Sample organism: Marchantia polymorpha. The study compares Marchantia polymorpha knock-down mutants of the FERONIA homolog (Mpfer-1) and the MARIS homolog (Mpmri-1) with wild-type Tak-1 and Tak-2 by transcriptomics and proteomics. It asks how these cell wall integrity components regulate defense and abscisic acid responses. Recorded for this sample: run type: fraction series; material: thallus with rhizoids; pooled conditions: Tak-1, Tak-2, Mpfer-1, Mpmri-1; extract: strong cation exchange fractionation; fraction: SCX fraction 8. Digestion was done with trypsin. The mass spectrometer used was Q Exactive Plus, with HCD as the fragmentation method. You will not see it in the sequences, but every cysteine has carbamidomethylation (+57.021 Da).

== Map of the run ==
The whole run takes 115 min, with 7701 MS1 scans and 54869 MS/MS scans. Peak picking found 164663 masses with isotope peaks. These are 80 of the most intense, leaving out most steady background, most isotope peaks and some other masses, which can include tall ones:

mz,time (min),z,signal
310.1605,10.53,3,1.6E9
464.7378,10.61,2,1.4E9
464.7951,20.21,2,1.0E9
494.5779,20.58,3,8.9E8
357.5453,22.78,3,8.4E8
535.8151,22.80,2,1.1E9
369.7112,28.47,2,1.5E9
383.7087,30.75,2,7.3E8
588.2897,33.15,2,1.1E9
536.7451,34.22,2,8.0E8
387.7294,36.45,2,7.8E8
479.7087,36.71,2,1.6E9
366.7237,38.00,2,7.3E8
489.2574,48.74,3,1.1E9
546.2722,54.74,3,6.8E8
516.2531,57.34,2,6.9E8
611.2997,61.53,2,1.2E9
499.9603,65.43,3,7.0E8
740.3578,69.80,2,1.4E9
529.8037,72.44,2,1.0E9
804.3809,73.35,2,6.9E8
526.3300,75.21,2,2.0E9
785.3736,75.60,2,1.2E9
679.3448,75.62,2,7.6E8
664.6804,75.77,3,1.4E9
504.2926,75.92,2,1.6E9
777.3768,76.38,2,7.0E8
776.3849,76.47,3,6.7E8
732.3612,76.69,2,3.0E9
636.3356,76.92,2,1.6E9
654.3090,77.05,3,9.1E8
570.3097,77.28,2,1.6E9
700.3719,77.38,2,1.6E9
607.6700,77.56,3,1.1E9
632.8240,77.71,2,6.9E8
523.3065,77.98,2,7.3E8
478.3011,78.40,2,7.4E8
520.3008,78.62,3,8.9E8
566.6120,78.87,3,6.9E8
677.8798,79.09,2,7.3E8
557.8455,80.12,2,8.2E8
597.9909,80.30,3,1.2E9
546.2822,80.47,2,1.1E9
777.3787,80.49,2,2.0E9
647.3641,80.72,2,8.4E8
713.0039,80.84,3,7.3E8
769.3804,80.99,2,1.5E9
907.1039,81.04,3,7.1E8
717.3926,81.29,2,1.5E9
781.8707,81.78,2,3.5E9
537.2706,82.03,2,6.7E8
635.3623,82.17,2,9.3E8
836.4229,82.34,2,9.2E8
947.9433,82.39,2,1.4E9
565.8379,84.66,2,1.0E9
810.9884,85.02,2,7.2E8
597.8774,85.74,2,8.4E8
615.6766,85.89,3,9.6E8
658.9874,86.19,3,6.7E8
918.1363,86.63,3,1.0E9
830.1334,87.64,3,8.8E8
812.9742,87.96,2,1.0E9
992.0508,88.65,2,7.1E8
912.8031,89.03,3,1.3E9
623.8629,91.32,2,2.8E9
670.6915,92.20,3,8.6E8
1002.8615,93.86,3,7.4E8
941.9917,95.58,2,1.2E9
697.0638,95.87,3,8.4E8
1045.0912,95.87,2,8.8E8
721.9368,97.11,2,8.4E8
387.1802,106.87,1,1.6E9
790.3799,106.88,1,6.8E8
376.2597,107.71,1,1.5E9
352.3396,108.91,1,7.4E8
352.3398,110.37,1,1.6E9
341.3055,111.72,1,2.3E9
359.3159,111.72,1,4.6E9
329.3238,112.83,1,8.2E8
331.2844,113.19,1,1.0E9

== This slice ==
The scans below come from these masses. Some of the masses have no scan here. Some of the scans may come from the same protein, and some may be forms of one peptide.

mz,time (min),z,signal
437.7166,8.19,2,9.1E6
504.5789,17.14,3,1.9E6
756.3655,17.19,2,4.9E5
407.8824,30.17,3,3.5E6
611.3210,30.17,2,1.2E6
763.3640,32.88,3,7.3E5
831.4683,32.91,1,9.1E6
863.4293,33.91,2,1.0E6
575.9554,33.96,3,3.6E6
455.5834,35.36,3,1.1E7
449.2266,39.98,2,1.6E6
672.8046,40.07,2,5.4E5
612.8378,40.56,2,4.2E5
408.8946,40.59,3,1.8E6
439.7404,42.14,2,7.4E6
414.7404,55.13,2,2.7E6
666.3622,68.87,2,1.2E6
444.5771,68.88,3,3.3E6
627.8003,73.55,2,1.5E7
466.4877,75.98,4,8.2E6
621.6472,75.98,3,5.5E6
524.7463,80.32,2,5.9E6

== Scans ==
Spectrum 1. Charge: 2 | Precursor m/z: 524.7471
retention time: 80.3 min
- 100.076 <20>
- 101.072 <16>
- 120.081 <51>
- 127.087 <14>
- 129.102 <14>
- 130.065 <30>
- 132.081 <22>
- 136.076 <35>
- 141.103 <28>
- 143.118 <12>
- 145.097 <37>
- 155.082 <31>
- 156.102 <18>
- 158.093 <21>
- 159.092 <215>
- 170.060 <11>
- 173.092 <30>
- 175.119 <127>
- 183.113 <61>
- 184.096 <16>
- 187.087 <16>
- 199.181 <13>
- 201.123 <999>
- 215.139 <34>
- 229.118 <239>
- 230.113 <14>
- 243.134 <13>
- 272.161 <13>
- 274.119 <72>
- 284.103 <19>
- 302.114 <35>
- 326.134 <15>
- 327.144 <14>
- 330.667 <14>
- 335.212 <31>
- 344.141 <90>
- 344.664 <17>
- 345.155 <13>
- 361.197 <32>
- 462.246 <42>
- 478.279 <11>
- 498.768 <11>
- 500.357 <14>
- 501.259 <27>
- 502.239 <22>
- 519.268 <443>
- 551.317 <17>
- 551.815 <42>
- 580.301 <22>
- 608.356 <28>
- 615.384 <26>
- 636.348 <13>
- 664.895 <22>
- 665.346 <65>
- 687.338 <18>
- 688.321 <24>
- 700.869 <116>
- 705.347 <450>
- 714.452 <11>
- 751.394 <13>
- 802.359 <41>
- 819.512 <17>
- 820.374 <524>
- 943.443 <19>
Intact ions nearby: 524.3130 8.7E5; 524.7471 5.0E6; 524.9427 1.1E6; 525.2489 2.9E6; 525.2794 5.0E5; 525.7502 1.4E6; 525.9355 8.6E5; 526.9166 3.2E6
Proposed peptide: DLDWGTWR - very high, 99%
Peak annotations: 175.119: y(1), 361.197: y(2), 462.246: y(3), 519.268: y(4), 705.347: y(5), 820.374: y(6), 229.118: b(2), 158.093: y(1)-NH3, 501.259: y(4)-H2O, 502.239: y(4)-NH3, 687.338: y(5)-H2O, 688.321: y(5)-NH3, 344.664: y(5)-NH3++, 802.359: y(6)-H2O, 326.134: b(3)-H2O, 201.123: a(2), 274.119: internal-DW-CO, 302.114: internal-DW, 327.144: internal-WGT-H2O, 345.155: internal-WGT, 159.092: imm W

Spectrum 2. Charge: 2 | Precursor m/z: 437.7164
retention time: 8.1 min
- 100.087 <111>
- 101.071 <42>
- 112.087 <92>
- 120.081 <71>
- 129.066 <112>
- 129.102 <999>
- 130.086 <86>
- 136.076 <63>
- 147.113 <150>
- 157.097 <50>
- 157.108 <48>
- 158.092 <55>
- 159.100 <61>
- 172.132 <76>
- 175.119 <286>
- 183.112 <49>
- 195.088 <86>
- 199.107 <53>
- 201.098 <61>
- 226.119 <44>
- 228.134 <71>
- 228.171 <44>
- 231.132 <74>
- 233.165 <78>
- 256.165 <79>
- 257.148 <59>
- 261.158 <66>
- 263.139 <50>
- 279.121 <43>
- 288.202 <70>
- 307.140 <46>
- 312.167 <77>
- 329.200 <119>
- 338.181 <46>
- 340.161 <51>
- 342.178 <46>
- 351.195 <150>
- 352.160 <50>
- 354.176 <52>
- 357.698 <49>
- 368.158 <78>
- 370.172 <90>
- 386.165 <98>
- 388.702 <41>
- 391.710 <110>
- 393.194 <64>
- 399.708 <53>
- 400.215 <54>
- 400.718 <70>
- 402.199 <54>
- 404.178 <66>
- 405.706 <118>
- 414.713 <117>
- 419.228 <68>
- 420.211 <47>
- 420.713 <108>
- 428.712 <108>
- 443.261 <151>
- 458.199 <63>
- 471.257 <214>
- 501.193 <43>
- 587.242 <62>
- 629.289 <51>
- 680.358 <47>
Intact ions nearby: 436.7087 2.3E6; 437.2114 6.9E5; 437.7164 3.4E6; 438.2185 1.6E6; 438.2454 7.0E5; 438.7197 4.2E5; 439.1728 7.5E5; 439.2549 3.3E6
Proposed peptide: GVADDELR - very low, 35%; else another sequence or form - moderate, 65%
Peak annotations: 175.119: y(1), 288.202: y(2), 157.097: b(2), 228.134: b(3), 157.108: y(1)-H2O, 158.092: y(1)-NH3, 400.215: y(3)-NH3, 629.289: y(5)-H2O, 129.102: a(2), 428.712: parent-H2O++, 112.087: imm R-NH3

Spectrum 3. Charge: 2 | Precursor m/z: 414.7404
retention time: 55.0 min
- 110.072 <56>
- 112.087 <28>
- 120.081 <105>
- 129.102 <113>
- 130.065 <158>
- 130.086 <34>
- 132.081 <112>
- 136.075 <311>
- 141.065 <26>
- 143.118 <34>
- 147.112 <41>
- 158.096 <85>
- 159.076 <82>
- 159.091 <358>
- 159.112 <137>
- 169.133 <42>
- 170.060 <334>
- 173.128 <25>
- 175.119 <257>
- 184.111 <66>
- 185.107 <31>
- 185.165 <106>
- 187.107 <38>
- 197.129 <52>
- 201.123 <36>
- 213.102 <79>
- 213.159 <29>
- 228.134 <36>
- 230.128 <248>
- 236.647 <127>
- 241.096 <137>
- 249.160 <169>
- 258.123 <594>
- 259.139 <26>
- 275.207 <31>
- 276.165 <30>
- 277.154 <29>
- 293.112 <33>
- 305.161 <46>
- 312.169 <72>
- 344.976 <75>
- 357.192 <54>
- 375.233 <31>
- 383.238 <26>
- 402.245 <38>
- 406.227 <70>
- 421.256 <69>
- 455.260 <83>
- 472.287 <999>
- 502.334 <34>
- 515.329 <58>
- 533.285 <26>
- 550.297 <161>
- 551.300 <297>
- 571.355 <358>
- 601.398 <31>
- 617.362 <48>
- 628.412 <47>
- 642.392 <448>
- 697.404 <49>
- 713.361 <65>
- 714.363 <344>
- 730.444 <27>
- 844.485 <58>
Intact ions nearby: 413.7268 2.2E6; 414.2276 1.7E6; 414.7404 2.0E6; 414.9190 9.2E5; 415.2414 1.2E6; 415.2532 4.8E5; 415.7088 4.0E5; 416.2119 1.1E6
Proposed peptide: WAVPVTR - very high, 99%
Peak annotations: 175.119: y(1), 276.165: y(2), 375.233: y(3), 472.287: y(4), 236.647: y(4)++, 571.355: y(5), 642.392: y(6), 258.123: b(2), 357.192: b(3), 259.139: y(2)-NH3, 455.260: y(4)-NH3, 228.134: y(4)-NH3++, 230.128: a(2), 406.227: parent-NH3++, 169.133: internal-VP-CO, 173.128: internal-VT-CO, 197.129: internal-VP, 201.123: internal-VT, 112.087: imm R-NH3, 159.091: imm W

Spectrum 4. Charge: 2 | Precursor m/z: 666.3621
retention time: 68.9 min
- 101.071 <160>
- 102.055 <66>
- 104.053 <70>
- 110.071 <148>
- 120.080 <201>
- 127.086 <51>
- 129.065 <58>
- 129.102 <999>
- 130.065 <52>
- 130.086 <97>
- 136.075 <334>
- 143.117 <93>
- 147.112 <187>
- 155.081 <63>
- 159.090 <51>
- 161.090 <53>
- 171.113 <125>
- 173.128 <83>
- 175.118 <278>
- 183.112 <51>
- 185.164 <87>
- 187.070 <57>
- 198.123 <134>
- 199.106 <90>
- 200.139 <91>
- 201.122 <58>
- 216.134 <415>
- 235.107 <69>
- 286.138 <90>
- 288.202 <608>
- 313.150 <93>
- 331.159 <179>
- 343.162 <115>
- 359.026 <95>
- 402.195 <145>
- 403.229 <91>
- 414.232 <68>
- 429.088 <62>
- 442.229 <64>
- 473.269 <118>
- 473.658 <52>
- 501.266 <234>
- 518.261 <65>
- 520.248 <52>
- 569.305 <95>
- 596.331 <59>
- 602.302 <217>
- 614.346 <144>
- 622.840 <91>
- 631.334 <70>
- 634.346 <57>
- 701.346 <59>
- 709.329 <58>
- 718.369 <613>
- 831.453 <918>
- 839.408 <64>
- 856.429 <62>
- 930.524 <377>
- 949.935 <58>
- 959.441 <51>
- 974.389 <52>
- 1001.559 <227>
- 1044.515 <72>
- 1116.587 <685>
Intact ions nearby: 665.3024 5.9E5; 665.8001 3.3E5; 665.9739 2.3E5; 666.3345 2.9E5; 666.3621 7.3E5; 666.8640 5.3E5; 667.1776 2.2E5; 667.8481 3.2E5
Proposed peptide: SKDAVISLDDLR - very high, 99%
Peak annotations: 175.118: y(1), 288.202: y(2), 403.229: y(3), 518.261: y(4), 631.334: y(5), 718.369: y(6), 831.453: y(7), 930.524: y(8), 1001.559: y(9), 1116.587: y(10), 622.840: y(11)++, 216.134: b(2), 331.159: b(3), 402.195: b(4), 501.266: b(5), 614.346: b(6), 1044.515: b(10), 701.346: y(6)-NH3, 198.123: b(2)-H2O, 199.106: b(2)-NH3, 313.150: b(3)-H2O, 596.331: b(6)-H2O, 473.269: a(5), 143.117: internal-AV-CO, 171.113: internal-AV, 173.128: internal-IS-CO, 183.112: internal-IS-H2O, 187.070: internal-DA, 201.122: internal-IS, 286.138: internal-DAV, 414.232: internal-KDAV

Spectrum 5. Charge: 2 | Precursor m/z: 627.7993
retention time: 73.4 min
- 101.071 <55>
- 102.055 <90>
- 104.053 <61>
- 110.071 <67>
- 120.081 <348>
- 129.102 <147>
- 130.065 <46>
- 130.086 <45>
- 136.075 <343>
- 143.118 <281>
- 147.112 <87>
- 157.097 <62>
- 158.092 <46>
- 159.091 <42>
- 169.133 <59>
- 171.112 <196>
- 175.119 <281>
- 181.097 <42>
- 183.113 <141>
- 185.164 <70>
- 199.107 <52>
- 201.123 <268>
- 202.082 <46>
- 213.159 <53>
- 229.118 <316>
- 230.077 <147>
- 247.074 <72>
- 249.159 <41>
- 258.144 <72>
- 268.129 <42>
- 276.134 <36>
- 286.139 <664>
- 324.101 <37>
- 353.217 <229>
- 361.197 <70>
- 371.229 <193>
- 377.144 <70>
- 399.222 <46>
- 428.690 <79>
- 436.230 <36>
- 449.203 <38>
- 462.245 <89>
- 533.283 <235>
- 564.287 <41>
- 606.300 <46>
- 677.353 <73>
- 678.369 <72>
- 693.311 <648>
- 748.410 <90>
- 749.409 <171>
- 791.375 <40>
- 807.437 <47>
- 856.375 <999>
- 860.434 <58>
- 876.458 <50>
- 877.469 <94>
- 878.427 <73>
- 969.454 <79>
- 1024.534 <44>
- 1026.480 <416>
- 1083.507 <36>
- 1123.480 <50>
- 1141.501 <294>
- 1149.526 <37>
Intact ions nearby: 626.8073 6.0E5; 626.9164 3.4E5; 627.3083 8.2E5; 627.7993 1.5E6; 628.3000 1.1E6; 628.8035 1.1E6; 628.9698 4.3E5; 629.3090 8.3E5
Proposed peptide: LDGLYCATWR - very high, 99%
Peak annotations: 175.119: y(1), 361.197: y(2), 462.245: y(3), 533.283: y(4), 693.311: y(5), 856.375: y(6), 428.690: y(6)++, 969.454: y(7), 1026.480: y(8), 1141.501: y(9), 229.118: b(2), 286.139: b(3), 399.222: b(4), 158.092: y(1)-NH3, 268.129: b(3)-H2O, 201.123: a(2), 258.144: a(3), 371.229: a(4), 143.118: internal-GL-CO, 171.112: internal-GL, 324.101: internal-YC, 449.203: internal-DGLY, 136.075: imm Y, 159.091: imm W

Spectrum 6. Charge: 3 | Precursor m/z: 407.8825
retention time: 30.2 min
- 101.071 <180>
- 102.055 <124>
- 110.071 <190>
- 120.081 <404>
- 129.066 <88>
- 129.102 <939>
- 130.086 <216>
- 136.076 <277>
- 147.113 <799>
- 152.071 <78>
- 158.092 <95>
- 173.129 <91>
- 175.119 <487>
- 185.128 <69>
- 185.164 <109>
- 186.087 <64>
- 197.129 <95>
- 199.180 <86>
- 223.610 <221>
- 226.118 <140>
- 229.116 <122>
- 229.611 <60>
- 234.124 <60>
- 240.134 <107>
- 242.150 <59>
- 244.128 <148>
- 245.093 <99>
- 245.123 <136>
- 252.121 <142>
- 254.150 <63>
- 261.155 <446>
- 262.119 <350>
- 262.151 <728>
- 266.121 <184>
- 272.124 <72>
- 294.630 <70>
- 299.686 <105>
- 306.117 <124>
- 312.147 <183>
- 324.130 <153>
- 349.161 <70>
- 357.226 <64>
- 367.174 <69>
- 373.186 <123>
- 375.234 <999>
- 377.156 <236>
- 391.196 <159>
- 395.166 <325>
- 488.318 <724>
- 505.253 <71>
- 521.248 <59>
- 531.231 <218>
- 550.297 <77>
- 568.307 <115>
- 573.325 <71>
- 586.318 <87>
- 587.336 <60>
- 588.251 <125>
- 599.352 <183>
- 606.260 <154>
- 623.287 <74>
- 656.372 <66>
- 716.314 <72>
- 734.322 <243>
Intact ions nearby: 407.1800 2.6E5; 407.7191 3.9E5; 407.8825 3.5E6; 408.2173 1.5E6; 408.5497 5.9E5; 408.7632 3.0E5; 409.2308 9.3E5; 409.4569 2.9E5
Proposed peptide: EGHAPGGQLISR - very high, 99%
Peak annotations: 175.119: y(1), 262.151: y(2), 375.234: y(3), 488.318: y(4), 324.130: b(3), 395.166: b(4), 606.260: b(7), 734.322: b(8), 158.092: y(1)-NH3, 245.123: y(2)-NH3, 357.226: y(3)-H2O, 599.352: y(5)-NH3, 299.686: y(5)-H2O++, 656.372: y(6)-NH3, 306.117: b(3)-H2O, 377.156: b(4)-H2O, 531.231: b(6)-H2O, 266.121: b(6)-H2O++, 588.251: b(7)-H2O, 294.630: b(7)-H2O++, 716.314: b(8)-H2O, 102.055: a(1), 367.174: a(4), 186.087: internal-GQ, 226.118: internal-APG, 242.150: internal-QL, 101.071: imm Q, 110.071: imm H

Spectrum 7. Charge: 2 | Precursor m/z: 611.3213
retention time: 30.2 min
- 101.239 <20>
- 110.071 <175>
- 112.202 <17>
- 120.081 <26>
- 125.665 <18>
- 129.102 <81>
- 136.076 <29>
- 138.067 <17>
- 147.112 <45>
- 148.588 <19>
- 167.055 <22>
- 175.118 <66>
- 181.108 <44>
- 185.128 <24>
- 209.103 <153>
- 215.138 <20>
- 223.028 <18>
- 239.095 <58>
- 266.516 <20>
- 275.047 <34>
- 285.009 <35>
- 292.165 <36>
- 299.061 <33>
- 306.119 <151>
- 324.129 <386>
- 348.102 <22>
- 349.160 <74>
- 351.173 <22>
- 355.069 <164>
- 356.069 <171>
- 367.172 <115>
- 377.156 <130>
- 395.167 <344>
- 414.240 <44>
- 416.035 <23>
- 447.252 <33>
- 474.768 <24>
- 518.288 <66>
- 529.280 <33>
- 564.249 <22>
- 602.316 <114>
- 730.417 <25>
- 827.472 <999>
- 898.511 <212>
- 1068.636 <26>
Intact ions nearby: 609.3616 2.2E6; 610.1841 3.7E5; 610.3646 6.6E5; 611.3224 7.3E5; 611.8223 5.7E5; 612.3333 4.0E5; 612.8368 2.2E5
Same neutral mass as scan 6, at another charge and at about the same time. The peaks in common include that scan's b(3), b(4) and y(1).
Proposed peptide: EGHAPGGQLISR - high, 90%
Peak annotations: 175.118: y(1), 730.417: y(7), 827.472: y(8), 414.240: y(8)++, 898.511: y(9), 518.288: y(10)++, 324.129: b(3), 395.167: b(4), 306.119: b(3)-H2O, 377.156: b(4)-H2O, 367.172: a(4), 602.316: parent-H2O++, 181.108: internal-HA-CO, 209.103: internal-HA, 110.071: imm H

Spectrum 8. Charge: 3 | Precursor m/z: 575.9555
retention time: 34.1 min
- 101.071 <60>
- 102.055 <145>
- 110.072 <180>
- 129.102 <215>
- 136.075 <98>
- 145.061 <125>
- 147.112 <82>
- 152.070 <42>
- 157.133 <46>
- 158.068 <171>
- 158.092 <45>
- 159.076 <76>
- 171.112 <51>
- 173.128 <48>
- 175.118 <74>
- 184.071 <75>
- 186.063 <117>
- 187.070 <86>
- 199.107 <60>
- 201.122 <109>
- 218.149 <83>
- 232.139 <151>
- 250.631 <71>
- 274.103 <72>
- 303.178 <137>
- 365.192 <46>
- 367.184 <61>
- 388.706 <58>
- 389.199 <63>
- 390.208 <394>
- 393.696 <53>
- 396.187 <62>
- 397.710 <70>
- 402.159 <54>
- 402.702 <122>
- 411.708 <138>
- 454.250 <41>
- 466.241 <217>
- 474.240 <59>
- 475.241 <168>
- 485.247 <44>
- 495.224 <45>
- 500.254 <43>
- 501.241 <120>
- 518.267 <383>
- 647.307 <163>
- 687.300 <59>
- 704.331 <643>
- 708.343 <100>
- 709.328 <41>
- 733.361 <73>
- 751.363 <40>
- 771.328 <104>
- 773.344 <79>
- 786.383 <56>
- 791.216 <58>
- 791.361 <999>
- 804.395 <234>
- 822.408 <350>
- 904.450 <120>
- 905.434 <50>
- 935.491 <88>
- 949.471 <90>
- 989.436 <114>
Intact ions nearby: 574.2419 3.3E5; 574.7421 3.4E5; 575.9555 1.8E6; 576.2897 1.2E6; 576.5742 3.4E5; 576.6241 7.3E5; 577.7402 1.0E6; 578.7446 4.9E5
Proposed peptide: LNHTPTSALSGEQSAGR - very high, 99%
Peak annotations: 175.118: y(1), 232.139: y(2), 303.178: y(3), 390.208: y(4), 518.267: y(5), 647.307: y(6), 704.331: y(7), 791.361: y(8), 396.187: y(8)++, 904.450: y(9), 365.192: b(3), 466.241: b(4), 822.408: b(8), 411.708: b(8)++, 935.491: b(9), 158.092: y(1)-NH3, 500.254: y(5)-H2O, 501.241: y(5)-NH3, 250.631: y(5)-H2O++, 687.300: y(7)-NH3, 773.344: y(8)-H2O, 733.361: b(7)-H2O, 367.184: b(7)-H2O++, 804.395: b(8)-H2O, 402.702: b(8)-H2O++, 145.061: internal-SG, 159.076: internal-SA, 171.112: internal-TP-CO, 173.128: internal-LS-CO, 187.070: internal-GE, 199.107: internal-TP, 201.122: internal-LS, 274.103: internal-SGE, 402.159: internal-SGEQ, 101.071: imm Q, 102.055: imm E, 110.072: imm H

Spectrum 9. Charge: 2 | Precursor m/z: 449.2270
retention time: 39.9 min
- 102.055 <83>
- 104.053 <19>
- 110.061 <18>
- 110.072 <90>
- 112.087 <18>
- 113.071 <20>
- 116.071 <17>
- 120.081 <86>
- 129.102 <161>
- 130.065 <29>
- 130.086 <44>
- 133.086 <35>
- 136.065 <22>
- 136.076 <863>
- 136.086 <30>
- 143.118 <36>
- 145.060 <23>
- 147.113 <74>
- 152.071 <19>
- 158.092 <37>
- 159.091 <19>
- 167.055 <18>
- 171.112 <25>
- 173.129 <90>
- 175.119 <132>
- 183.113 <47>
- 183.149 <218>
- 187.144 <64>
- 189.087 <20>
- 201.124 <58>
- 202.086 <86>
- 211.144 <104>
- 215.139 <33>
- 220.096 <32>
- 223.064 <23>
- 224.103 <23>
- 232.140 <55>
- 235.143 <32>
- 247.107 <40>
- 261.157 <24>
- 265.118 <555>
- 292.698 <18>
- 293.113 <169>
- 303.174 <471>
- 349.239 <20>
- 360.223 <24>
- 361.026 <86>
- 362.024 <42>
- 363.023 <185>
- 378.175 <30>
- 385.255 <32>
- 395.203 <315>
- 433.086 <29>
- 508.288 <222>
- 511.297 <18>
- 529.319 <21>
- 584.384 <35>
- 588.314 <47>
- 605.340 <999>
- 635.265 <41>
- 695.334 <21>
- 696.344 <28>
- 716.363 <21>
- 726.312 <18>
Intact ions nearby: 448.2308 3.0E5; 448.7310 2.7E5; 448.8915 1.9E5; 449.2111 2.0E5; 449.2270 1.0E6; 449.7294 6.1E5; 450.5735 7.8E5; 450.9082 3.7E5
Proposed peptide: YEPLYGR - very high, 98%
Peak annotations: 175.119: y(1), 232.140: y(2), 395.203: y(3), 508.288: y(4), 605.340: y(5), 303.174: y(5)++, 293.113: b(2), 158.092: y(1)-NH3, 378.175: y(3)-NH3, 588.314: y(5)-NH3, 265.118: a(2), 183.149: internal-PL-CO, 211.144: internal-PL, 102.055: imm E, 112.087: imm R-NH3, 136.076: imm Y

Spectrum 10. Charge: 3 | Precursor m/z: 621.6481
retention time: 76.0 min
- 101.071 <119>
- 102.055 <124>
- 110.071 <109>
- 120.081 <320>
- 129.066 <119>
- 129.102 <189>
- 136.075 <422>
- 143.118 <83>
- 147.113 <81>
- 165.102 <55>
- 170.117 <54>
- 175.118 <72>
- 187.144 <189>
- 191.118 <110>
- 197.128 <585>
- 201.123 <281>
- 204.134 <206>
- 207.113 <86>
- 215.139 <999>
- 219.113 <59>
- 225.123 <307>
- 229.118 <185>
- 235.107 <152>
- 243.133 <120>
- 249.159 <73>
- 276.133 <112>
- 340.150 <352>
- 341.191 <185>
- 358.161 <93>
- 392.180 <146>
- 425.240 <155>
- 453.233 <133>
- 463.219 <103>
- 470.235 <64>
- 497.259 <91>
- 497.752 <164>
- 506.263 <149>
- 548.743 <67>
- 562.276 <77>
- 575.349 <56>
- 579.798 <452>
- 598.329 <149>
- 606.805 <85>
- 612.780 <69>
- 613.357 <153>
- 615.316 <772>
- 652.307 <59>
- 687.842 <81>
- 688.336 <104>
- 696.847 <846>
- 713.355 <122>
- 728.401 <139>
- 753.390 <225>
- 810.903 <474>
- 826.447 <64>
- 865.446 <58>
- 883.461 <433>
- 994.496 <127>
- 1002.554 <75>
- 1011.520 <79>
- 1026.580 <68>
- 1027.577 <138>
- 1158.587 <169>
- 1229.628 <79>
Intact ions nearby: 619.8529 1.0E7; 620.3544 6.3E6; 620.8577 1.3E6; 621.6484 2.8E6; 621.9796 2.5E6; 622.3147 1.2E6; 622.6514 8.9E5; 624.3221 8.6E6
Proposed peptide: EIDLYAFQGLDKEHGK - very high, 99%
Peak annotations: 147.113: y(1), 204.134: y(2), 341.191: y(3), 470.235: y(4), 598.329: y(5), 713.355: y(6), 826.447: y(7), 883.461: y(8), 1011.520: y(9), 506.263: y(9)++, 1158.587: y(10), 579.798: y(10)++, 1229.628: y(11), 615.316: y(11)++, 696.847: y(12)++, 753.390: y(13)++, 810.903: y(14)++, 243.133: b(2), 358.161: b(3), 129.102: y(1)-H2O, 865.446: y(8)-H2O, 994.496: y(9)-NH3, 497.259: y(9)-H2O++, 497.752: y(9)-NH3++, 606.805: y(11)-NH3++, 687.842: y(12)-H2O++, 225.123: b(2)-H2O, 340.150: b(3)-H2O, 453.233: b(4)-H2O, 102.055: a(1), 215.139: a(2), 191.118: internal-AF-CO, 201.123: internal-ID-CO, 207.113: internal-YA-CO, 219.113: internal-AF, 229.118: internal-ID, 235.107: internal-YA, 276.133: internal-FQ, 392.180: internal-DLY, 463.219: internal-DLYA, 101.071: imm Q, 110.071: imm H, 120.081: imm F, 136.075: imm Y

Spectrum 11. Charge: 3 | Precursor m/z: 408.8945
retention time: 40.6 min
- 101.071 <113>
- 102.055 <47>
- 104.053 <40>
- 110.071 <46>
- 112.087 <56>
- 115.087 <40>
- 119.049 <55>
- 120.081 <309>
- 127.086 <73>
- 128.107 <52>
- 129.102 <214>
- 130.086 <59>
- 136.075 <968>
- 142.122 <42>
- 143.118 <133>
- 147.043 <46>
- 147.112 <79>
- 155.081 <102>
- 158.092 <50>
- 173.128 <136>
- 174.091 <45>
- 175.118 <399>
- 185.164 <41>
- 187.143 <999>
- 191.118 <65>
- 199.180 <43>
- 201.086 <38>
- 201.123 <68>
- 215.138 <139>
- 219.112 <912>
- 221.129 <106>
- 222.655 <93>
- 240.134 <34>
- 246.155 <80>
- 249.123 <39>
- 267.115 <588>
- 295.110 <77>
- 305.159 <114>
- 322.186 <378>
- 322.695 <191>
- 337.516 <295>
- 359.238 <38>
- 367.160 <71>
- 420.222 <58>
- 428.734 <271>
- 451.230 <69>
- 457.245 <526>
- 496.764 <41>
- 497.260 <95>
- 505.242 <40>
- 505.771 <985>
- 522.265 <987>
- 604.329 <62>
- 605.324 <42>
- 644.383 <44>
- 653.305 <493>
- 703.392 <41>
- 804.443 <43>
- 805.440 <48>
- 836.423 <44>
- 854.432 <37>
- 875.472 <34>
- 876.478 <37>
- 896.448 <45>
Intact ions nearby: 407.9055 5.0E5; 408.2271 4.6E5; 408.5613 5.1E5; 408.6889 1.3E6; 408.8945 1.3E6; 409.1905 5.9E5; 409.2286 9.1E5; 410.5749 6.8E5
Proposed peptide: TIPGPDAEIRR - very high, 99%
Peak annotations: 175.118: y(1), 222.655: y(3)++, 644.383: y(5), 322.695: y(5)++, 428.734: y(7)++, 457.245: y(8)++, 505.771: y(9)++, 337.516: y(9)+++, 215.138: b(2), 158.092: y(1)-NH3, 420.222: y(7)-NH3++, 896.448: y(8)-NH3, 496.764: y(9)-H2O++, 497.260: y(9)-NH3++, 187.143: a(2), 367.160: internal-PGPD, 102.055: imm E, 112.087: imm R-NH3

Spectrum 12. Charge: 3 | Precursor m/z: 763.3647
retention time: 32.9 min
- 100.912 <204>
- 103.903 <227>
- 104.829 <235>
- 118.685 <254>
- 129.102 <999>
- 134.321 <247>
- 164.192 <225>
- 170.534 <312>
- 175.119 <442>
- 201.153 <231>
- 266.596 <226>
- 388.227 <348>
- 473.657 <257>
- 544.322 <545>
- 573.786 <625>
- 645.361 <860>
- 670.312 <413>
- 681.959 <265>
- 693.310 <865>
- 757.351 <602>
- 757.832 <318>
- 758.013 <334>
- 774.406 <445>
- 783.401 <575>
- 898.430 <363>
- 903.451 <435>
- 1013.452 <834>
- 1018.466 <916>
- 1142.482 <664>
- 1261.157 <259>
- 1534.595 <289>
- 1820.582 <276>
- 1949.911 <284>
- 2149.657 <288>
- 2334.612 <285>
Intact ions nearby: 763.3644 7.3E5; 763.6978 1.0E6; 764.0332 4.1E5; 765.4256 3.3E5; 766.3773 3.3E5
Proposed peptide: RQQQEIDDEKDEETGVAAAR - very high, 99%
Peak annotations: 175.119: y(1), 388.227: y(4), 544.322: y(6), 645.361: y(7), 774.406: y(8), 903.451: y(9), 1018.466: y(10), 573.786: y(11)++, 670.312: b(5), 783.401: b(6), 898.430: b(7), 1013.452: b(8), 1142.482: b(9), 693.310: b(11)++, 757.832: b(12)++, 757.351: parent-H2O+++

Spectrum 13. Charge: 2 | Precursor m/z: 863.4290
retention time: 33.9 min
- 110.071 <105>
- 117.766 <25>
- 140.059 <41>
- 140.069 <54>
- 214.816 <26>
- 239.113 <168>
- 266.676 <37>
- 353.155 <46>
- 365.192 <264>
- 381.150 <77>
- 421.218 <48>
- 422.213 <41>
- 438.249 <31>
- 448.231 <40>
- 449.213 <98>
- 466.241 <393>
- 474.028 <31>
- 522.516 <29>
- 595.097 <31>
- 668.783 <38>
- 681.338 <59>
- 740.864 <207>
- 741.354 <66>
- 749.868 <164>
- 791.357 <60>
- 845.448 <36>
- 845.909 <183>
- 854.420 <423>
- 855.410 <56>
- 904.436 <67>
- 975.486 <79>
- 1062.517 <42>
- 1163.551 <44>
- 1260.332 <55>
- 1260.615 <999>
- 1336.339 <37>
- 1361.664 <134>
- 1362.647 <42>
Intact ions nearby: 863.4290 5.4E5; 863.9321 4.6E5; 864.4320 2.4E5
Same neutral mass as scan 8, in a different charge state and at about the same time. The peaks in common include scan 8's b(3), b(4) and y(8).
Proposed peptide: LNHTPTSALSGEQSAGR - very high, 99%
Peak annotations: 791.357: y(8), 975.486: y(10), 1062.517: y(11), 1163.551: y(12), 1260.615: y(13), 1361.664: y(14), 681.338: y(14)++, 749.868: y(15)++, 365.192: b(3), 466.241: b(4), 740.864: y(15)-H2O++, 741.354: y(15)-NH3++, 448.231: b(4)-H2O, 449.213: b(4)-NH3, 438.249: a(4), 854.420: parent-H2O++, 239.113: internal-HT, 353.155: internal-NHT, 110.071: imm H

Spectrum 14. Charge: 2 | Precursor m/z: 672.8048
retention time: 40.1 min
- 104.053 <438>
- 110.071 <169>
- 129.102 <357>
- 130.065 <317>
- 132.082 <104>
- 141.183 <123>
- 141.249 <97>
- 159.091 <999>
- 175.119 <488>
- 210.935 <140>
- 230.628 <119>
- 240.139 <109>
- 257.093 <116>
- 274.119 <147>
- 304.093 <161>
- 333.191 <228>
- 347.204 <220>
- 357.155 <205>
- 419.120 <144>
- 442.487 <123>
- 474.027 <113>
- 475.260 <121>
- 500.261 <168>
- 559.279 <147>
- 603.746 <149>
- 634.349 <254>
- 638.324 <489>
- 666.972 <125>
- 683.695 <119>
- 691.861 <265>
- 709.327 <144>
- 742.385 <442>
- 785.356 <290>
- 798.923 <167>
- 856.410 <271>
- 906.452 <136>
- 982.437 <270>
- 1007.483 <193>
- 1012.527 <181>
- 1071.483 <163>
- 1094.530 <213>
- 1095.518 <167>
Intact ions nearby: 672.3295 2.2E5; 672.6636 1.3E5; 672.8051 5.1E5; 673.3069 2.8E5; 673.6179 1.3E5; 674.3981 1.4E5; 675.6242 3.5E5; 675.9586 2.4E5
Proposed peptide: WSTNAM(ox)YQATR - very high, 99%
Peak annotations: 175.119: y(1), 347.204: y(3), 475.260: y(4), 638.324: y(5), 785.356: y(6), 856.410: y(7), 1071.483: y(9), 274.119: b(2), 1007.483: y(9)-CH4SO, 357.155: b(3)-H2O, 104.053: imm M, 159.091: imm W

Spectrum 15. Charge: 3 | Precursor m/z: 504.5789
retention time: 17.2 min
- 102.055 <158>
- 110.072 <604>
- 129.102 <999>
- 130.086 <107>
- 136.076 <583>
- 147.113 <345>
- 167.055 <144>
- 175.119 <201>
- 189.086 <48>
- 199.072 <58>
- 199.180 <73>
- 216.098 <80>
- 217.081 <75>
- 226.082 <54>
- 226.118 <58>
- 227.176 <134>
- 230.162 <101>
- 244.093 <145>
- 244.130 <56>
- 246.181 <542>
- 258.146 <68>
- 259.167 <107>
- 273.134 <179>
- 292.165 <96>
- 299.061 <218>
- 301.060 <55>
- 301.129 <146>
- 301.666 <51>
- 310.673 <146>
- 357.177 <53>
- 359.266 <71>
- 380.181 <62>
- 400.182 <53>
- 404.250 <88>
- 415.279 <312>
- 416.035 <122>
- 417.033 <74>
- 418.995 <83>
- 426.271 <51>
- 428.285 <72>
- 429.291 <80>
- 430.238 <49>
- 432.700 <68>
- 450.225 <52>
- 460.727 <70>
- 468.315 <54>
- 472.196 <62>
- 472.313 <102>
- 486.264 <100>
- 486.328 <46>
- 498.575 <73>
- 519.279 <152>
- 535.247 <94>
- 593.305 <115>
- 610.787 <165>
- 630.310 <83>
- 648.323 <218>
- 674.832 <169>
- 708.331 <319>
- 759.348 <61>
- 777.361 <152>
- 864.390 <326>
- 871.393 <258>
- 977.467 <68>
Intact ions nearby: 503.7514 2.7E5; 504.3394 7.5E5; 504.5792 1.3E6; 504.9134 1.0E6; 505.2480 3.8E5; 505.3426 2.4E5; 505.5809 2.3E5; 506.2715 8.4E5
Proposed peptide: YKNELSEEDKEK - very high, 99%
Peak annotations: 147.113: y(1), 404.250: y(3), 519.279: y(4), 777.361: y(6), 864.390: y(7), 977.467: y(8), 610.787: y(10)++, 674.832: y(11)++, 450.225: y(11)+++, 292.165: b(2), 535.247: b(4), 648.323: b(5), 432.700: b(7)++, 129.102: y(1)-H2O, 130.086: y(1)-NH3, 258.146: y(2)-H2O, 630.310: y(5)-H2O, 759.348: y(6)-H2O, 380.181: y(6)-H2O++, 498.575: parent-H2O+++, 357.177: internal-NEL, 102.055: imm E, 136.076: imm Y

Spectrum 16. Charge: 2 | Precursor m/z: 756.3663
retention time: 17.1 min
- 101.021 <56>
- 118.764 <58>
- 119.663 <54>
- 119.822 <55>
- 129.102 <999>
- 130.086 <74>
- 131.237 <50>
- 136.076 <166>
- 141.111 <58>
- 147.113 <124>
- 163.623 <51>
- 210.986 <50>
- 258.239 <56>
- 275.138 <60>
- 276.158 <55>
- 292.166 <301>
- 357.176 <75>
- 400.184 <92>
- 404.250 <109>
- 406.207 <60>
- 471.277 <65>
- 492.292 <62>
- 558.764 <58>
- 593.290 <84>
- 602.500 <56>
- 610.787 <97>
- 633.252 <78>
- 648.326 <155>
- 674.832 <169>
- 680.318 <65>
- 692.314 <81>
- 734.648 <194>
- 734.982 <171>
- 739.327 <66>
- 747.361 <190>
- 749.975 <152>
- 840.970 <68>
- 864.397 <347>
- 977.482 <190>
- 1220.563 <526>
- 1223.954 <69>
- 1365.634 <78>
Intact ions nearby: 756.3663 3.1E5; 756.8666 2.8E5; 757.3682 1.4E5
Same neutral mass as scan 15, in a different charge state and at about the same time. Recurring here: that scan's b(2), b(5), y(1), y(3), y(8), y(10)++ and y(11)++.
Proposed peptide: YKNELSEEDKEK - very high, 99%
Peak annotations: 147.113: y(1), 276.158: y(2), 404.250: y(3), 977.482: y(8), 1220.563: y(10), 610.787: y(10)++, 674.832: y(11)++, 292.166: b(2), 406.207: b(3), 648.326: b(5), 864.397: b(7), 1365.634: b(11), 129.102: y(1)-H2O, 130.086: y(1)-NH3, 275.138: b(2)-NH3, 747.361: parent-H2O++, 357.176: internal-NEL, 136.076: imm Y

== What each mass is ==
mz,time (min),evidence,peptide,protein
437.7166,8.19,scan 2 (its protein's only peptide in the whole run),GVADDELR (only a guess),"N-acetyltransferase ESCO acetyl-transferase domain-containing protein (A0A176VY44), if the peptide is right (rests on one peptide)"
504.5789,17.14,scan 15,YKNELSEEDKEK,Bystin (A0AAF6BGU1)
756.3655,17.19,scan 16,YKNELSEEDKEK,Bystin (A0AAF6BGU1)
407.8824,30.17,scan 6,EGHAPGGQLISR,Bystin (A0AAF6BGU1)
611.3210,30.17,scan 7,EGHAPGGQLISR,Bystin (A0AAF6BGU1)
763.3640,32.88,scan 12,RQQQEIDDEKDEETGVAAAR,Bystin (A0AAF6BGU1)
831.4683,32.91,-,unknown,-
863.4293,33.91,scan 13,LNHTPTSALSGEQSAGR,2-carboxy-D-arabinitol-1-phosphatase (A0AAF6ANQ9)
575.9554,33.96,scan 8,LNHTPTSALSGEQSAGR,2-carboxy-D-arabinitol-1-phosphatase (A0AAF6ANQ9)
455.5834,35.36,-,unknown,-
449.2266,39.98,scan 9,YEPLYGR,Peroxidase (A0A176WPM3)
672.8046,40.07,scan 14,WSTNAM(ox)YQATR,Bystin (A0AAF6BGU1)
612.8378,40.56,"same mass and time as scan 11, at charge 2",TIPGPDAEIRR,Peroxidase (A0A176WPM3)
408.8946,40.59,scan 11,TIPGPDAEIRR,Peroxidase (A0A176WPM3)
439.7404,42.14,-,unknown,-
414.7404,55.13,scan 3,WAVPVTR,2-carboxy-D-arabinitol-1-phosphatase (A0AAF6ANQ9)
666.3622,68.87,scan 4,SKDAVISLDDLR,2-carboxy-D-arabinitol-1-phosphatase (A0AAF6ANQ9)
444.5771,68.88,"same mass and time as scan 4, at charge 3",SKDAVISLDDLR,2-carboxy-D-arabinitol-1-phosphatase (A0AAF6ANQ9)
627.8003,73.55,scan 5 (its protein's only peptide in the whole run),LDGLYCATWR,Barwin domain-containing protein (A0A176WJW5) (rests on one peptide)
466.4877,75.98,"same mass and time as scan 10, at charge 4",EIDLYAFQGLDKEHGK,2-carboxy-D-arabinitol-1-phosphatase (A0AAF6ANQ9)
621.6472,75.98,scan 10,EIDLYAFQGLDKEHGK,2-carboxy-D-arabinitol-1-phosphatase (A0AAF6ANQ9)
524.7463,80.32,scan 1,DLDWGTWR,2-carboxy-D-arabinitol-1-phosphatase (A0AAF6ANQ9)

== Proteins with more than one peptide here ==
- Scans 1, 3, 4, 8, 10 and 13: 5 peptides of 2-carboxy-D-arabinitol-1-phosphatase (Mp_1g10660, A0AAF6ANQ9). These scans cover residues 142-169, 273-289, 377-384 and 494-500 of its 501 residues.
- Scans 6, 7, 12, 14, 15 and 16: 4 peptides of Bystin (Mp_5g10140, A0AAF6BGU1). These scans cover residues 78-97, 235-245, 399-410 and 441-452 of its 477 residues.
- Scans 9 and 11: 2 peptides of Peroxidase (AXG93_1487s1270, A0A176WPM3). These scans cover residues 146-152 and 316-326 of its 332 residues.